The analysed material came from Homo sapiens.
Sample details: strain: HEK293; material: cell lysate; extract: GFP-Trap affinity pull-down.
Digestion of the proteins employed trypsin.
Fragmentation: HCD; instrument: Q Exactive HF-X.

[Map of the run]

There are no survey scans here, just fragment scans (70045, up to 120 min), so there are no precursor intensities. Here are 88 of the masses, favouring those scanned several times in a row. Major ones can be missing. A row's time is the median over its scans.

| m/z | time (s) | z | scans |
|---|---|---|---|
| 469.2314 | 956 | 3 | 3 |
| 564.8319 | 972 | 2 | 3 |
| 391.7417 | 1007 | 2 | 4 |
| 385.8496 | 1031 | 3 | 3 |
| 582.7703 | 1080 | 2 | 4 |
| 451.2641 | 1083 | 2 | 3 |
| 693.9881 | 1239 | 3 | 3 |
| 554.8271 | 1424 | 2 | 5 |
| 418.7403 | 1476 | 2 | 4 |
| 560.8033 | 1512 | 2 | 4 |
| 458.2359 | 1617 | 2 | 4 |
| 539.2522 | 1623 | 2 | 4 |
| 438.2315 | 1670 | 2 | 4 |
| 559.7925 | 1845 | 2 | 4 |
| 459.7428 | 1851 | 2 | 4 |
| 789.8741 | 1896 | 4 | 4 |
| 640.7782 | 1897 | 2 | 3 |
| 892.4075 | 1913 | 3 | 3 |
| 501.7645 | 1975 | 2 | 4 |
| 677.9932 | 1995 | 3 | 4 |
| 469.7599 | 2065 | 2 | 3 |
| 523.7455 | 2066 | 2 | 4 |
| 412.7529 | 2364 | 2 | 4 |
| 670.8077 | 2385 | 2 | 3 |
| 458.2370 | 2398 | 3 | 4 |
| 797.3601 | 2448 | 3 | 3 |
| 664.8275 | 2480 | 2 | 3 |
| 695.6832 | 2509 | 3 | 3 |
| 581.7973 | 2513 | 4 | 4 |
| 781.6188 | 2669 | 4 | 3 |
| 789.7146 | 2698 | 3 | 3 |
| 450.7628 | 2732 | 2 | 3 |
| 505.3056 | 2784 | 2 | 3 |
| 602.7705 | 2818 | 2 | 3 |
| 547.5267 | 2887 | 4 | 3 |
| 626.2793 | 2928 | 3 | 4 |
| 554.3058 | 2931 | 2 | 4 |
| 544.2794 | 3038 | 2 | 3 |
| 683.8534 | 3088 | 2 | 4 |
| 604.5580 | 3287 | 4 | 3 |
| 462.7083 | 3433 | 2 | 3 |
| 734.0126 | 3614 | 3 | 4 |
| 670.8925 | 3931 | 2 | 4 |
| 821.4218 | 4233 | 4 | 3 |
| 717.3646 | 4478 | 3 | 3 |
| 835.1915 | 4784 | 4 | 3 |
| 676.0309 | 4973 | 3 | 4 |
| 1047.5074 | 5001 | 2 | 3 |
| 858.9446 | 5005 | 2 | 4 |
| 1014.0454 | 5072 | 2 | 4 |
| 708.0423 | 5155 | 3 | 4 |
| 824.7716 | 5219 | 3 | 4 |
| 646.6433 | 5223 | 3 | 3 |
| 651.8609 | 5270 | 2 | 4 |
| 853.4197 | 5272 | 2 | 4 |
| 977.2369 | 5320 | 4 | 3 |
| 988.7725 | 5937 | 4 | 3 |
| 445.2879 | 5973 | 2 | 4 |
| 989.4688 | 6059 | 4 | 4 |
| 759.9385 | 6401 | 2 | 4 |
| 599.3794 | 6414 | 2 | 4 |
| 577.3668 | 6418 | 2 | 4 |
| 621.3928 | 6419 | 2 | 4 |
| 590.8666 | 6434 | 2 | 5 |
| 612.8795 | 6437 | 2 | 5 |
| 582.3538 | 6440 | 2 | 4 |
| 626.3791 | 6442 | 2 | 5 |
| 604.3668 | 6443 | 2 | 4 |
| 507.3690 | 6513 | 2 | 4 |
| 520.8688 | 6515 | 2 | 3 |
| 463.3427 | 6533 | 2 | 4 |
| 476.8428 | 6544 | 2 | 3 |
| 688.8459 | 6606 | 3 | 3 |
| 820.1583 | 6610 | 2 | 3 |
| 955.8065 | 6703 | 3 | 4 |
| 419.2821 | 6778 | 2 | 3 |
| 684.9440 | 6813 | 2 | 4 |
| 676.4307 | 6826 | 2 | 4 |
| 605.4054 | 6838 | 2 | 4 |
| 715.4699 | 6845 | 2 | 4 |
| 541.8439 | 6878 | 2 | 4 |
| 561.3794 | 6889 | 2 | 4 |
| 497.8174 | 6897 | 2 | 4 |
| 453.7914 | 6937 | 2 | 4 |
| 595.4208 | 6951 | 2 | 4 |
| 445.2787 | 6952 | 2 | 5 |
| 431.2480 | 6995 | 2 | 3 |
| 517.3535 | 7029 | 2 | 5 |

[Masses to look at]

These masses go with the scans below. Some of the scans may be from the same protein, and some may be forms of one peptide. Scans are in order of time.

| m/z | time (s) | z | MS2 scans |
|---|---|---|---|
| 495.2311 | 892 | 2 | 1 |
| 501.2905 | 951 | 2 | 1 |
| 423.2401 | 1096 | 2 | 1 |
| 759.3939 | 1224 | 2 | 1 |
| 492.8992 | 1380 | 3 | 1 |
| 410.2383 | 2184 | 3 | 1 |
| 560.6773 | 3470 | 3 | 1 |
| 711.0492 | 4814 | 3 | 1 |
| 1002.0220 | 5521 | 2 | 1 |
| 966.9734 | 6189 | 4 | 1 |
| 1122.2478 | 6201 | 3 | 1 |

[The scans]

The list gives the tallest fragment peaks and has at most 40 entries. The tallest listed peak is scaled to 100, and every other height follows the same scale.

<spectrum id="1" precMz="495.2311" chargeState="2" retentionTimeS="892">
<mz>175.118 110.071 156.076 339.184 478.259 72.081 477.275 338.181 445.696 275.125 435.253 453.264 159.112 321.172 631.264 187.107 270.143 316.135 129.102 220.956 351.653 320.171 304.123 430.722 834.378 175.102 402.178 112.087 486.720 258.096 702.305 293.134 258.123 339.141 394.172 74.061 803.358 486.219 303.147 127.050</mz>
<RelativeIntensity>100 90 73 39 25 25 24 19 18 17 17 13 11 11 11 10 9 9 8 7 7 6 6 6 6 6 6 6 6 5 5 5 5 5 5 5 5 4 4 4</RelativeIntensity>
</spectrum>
Likeliest peptide: VSTAHSNHH, 0.99
Ion assignments:
156.076 y1 +H
293.134 y2 +H
631.264 y5 +HSN
316.135 y5++
702.305 y6 +A
351.653 y6++
803.358 y7 +T
402.178 y7++
445.696 y8++ +S
187.107 b2 +VS
834.378 b8
275.125 y2-H2O
270.143 b3-H2O
159.112 a2
486.219 precursor-H2O++
486.720 precursor-NH3++
339.141 HSN internal
72.081 imm(V)
74.061 imm(T)
110.071 imm(H)

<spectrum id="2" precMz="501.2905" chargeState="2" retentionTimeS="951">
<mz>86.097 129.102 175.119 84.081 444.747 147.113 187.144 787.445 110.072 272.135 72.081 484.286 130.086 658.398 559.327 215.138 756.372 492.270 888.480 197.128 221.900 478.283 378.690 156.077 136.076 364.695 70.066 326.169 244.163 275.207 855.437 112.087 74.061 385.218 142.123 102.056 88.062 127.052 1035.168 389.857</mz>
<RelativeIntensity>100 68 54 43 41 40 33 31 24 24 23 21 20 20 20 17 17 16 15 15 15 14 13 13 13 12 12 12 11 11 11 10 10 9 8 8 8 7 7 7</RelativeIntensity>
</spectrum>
Likeliest peptide: ITEVQQKR, 0.99
Ion assignments:
175.119 y1 +R
559.327 y4 +QQK
658.398 y5 +V
787.445 y6 +E
888.480 y7 +T
444.747 y7++
215.138 b2 +IT
385.218 y6-H2O++
197.128 b2-H2O
326.169 b3-H2O
187.144 a2
484.286 VQQK internal
72.081 imm(V)
74.061 imm(T)
84.081 imm(K-NH3)
86.097 imm(L/I)
102.056 imm(E)
112.087 imm(R-NH3)

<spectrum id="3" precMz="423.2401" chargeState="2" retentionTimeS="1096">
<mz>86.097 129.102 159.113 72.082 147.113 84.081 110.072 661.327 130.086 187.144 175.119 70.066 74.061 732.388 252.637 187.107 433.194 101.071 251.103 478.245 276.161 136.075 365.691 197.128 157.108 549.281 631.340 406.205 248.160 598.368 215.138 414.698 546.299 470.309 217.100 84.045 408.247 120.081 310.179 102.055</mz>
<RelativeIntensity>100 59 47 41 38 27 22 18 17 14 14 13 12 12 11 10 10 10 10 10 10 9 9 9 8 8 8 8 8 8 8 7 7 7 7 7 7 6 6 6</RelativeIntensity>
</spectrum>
Compared with scan 2, this peptide measures about 156.10 Da lighter. Recurring here: that scan's b2. Moved by the same mass: that scan's y6 to 631.340 (y5 here), y7 to 732.388 (y6 here).
Likeliest peptide: ITEVQQK, 0.65 / LTQDAVAK, 0.05
Ion assignments for the leading candidate:
147.113 y1 +K
631.340 y5
732.388 y6 +T
215.138 b2 +IT
129.102 y1-H2O
130.086 y1-NH3
197.128 b2-H2O
187.144 a2
72.082 imm(V)
74.061 imm(T)
84.045 imm(E-H2O)
84.081 imm(K-NH3)
86.097 imm(L/I)
101.071 imm(Q)
102.055 imm(E)

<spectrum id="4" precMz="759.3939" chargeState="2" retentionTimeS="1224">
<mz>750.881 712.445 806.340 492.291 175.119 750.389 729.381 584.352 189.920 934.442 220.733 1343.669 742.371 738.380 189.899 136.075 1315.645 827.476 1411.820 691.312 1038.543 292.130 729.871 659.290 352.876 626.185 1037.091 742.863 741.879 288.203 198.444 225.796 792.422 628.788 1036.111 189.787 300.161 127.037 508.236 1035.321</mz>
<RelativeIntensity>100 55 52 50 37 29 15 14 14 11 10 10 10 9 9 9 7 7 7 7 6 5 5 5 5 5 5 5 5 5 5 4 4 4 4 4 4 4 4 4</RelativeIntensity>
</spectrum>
Likeliest peptide: GAYQDRDKPAQIR, 0.99
Ion assignments:
175.119 y1 +R
288.203 y2 +I
584.352 y5 +PAQ
712.445 y6 +K
827.476 y7 +D
492.291 y8++ +R
292.130 b3 +GAY
691.312 b6 +QDR
806.340 b7 +D
934.442 b8 +K
1343.669 b12
750.389 precursor-H2O++
750.881 precursor-NH3++
136.075 imm(Y)

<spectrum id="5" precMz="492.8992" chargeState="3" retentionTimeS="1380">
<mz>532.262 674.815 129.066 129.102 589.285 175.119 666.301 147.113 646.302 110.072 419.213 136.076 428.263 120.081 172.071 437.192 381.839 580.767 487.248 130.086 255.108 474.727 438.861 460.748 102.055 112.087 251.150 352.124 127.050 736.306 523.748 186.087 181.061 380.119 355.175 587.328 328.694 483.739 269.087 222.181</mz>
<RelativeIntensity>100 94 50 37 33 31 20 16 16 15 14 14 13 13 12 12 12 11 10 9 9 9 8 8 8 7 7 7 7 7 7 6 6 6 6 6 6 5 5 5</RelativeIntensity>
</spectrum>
Likeliest peptide: GAGNNPEFEETRR, 0.99
Ion assignments:
175.119 y1 +R
419.213 y6++
483.739 y7++ +E
532.262 y8++ +P
589.285 y9++ +N
646.302 y10++ +N
674.815 y11++ +G
129.066 b2 +GA
186.087 b3 +G
474.727 y7-H2O++
523.748 y8-NH3++
580.767 y9-NH3++
666.301 y11-NH3++
172.071 GN internal
102.055 imm(E)
112.087 imm(R-NH3)
120.081 imm(F)

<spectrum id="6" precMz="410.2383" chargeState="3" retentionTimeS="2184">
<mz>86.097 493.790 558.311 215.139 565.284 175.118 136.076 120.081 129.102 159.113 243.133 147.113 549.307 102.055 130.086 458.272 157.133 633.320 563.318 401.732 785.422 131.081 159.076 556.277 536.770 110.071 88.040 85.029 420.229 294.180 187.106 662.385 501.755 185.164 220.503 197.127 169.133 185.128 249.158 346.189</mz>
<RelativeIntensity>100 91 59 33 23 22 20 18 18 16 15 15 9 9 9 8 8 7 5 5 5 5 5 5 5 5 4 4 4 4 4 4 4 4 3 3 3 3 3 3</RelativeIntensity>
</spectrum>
Likeliest peptide: LEALTQRLER, 0.99
Ion assignments:
175.118 y1 +R
401.732 y6++
458.272 y7++ +L
493.790 y8++ +A
558.311 y9++ +E
243.133 b2 +LE
785.422 y6-NH3
549.307 y9-H2O++
215.139 a2
157.133 AL-CO internal
185.128 AL internal
86.097 imm(L/I)
102.055 imm(E)

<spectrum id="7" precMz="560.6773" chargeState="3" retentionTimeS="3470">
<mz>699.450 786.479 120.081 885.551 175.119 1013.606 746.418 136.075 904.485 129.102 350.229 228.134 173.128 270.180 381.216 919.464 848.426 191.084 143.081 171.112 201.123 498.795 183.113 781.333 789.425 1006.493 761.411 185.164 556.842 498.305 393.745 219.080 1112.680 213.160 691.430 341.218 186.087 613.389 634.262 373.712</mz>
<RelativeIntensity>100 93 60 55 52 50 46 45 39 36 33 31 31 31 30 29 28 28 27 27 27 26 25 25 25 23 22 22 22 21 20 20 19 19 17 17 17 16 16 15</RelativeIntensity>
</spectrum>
Likeliest peptide: LGQGVLVQVSPSLVKR, 0.99
Ion assignments:
175.119 y1 +R
699.450 y6
350.229 y6++
786.479 y7 +S
393.745 y7++
885.551 y8 +V
1013.606 y9 +Q
1112.680 y10 +V
556.842 y10++
613.389 y11++ +L
691.430 y13++ +GV
171.112 b2 +LG
498.305 y9-H2O++
498.795 y9-NH3++
173.128 SL-CO internal
183.113 SL-H2O internal
185.164 VL-CO internal
186.087 GQ internal
201.123 SL internal
213.160 VL internal
228.134 VQ internal
270.180 GVL internal
341.218 LVQ internal

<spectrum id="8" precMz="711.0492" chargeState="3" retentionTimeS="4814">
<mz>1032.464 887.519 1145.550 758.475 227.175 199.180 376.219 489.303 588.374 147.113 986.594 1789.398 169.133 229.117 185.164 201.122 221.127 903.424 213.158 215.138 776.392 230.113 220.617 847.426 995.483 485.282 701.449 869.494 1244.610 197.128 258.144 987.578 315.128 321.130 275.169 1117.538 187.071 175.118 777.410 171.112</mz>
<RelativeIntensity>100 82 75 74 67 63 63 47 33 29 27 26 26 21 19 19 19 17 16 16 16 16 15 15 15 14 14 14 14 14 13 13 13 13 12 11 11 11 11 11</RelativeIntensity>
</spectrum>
Likeliest peptide: KLGGTIDDCELVEGLVLTQK, 0.99
Ion assignments:
147.113 y1 +K
275.169 y2 +Q
376.219 y3 +T
489.303 y4 +L
588.374 y5 +V
701.449 y6 +L
758.475 y7 +G
887.519 y8 +E
986.594 y9 +V
903.424 b9
1032.464 b10 +E
1145.550 b11 +L
1244.610 b12 +V
258.144 y2-NH3
485.282 y9-NH3++
171.112 LG internal
185.164 LV-CO internal
187.071 EG internal
197.128 TI-H2O internal
201.122 ID-CO internal
213.158 LV internal
215.138 TI internal
229.117 ID internal
230.113 TQ internal

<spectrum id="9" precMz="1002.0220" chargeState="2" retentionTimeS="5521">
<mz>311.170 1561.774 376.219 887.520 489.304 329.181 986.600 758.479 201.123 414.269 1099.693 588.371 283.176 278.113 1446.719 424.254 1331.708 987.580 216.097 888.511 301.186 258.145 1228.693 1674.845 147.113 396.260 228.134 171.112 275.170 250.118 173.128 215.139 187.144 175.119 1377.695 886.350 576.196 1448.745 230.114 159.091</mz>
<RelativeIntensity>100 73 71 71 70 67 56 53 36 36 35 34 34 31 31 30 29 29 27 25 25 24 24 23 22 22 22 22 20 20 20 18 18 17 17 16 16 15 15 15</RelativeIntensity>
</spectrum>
Relative to scan 8, the neutral mass is about 128.10 Da lighter. Shared peaks include that scan's y1, y2, y3, y4, y5, y7, y8 and y9.
Likeliest peptide: LGGTIDDCELVEGLVLTQK, 0.99
Ion assignments:
147.113 y1 +K
275.170 y2 +Q
376.219 y3 +T
489.304 y4 +L
588.371 y5 +V
758.479 y7 +GL
887.520 y8 +E
986.600 y9 +V
1331.708 y12 +CEL
1561.774 y14 +DD
1674.845 y15 +I
171.112 b2 +LG
228.134 b3 +G
329.181 b4 +T
258.145 y2-NH3
311.170 b4-H2O
424.254 b5-H2O
886.350 b9-H2O
301.186 a4
187.144 TI-CO internal
215.139 TI internal
216.097 GGT internal
230.114 TQ internal

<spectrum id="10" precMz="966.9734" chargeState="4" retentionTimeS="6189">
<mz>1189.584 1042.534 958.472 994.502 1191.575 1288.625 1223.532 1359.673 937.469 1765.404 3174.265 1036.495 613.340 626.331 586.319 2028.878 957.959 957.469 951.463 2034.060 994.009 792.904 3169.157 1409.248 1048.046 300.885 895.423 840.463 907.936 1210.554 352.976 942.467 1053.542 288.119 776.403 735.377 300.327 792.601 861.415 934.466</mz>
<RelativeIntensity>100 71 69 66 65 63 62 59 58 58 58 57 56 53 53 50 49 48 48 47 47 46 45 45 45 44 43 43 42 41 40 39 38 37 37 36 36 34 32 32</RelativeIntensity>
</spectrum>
Likeliest peptide: SAEDELAM(+15.99)RGFLQEGDLISAEVQAVFSDGAVSLHTR, 0.60
Ion assignments:
613.340 y5
840.463 y8 +GAV
1042.534 y10 +SD
1189.584 y11 +F
937.469 y18++
994.009 y19++ +I
288.119 b3 +SAE
1223.532 b11
735.377 y14-H2O++
994.502 y19++ isotope

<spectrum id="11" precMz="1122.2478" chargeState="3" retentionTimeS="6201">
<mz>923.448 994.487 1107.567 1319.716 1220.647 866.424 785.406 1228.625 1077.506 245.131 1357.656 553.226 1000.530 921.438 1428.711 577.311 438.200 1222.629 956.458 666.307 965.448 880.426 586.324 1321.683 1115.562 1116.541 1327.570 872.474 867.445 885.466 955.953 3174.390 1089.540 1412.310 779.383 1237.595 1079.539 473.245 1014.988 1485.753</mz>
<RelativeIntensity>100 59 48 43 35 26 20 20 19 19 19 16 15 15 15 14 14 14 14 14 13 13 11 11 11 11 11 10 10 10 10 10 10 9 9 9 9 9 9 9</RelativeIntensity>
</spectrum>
Likeliest peptide: MLVELSKAQDIEAGDGTTSVVIIAGSLLDSCTK, 0.99
Ion assignments:
438.200 y4
553.226 y5 +D
666.307 y6 +L
866.424 y8 +SL
923.448 y9 +G
994.487 y10 +A
1107.567 y11 +I
1220.647 y12 +I
1319.716 y13 +V
245.131 b2 +ML
473.245 b4 +VE
586.324 b5 +L
1115.562 b10
1485.753 b14
921.438 b18-H2O++
965.448 b19-NH3++
1014.988 b20-NH3++

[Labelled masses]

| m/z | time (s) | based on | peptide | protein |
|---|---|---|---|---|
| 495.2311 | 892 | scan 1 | VSTAHSNHH | CEPT1 |
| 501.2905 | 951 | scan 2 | ITEVQQKR | EXOSC2 |
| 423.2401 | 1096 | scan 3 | ITEVQQK (uncertain) | EXOSC2, if the peptide is right |
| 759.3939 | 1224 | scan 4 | GAYQDRDKPAQIR | CCT4 |
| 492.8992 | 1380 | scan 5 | GAGNNPEFEETRR | LIMD1 |
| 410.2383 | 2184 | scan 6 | LEALTQRLER | LIMD1 |
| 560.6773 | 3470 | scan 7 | LGQGVLVQVSPSLVKR | EXOSC2 |
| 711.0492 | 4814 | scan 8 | KLGGTIDDCELVEGLVLTQK | CCT4 |
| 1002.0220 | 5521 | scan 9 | LGGTIDDCELVEGLVLTQK | CCT4 |
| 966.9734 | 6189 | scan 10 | SAEDELAM(+15.99)RGFLQEGDLISAEVQAVFSDGAVSLHTR (uncertain) | EXOSC2, if the peptide is right |
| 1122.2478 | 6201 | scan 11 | MLVELSKAQDIEAGDGTTSVVIIAGSLLDSCTK | CCT4 |

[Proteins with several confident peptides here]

- Scans 2 and 7: 2 peptides of Exosome complex component RRP4 (EXOSC2, Q13868). These scans cover residues 88-95 and 166-181 of its 293 residues. Scans 3 and 10 may belong here too.
- Scans 4, 8, 9 and 11: 4 peptides of T-complex protein 1 subunit delta (CCT4, P50991). These scans cover residues 22-34, 90-122 and 213-232 of its 539 residues.
- Scans 5 and 6: 2 peptides of LIM domain-containing protein 1 (LIMD1, Q9UGP4). These scans cover residues 34-46 and 449-458 of its 676 residues.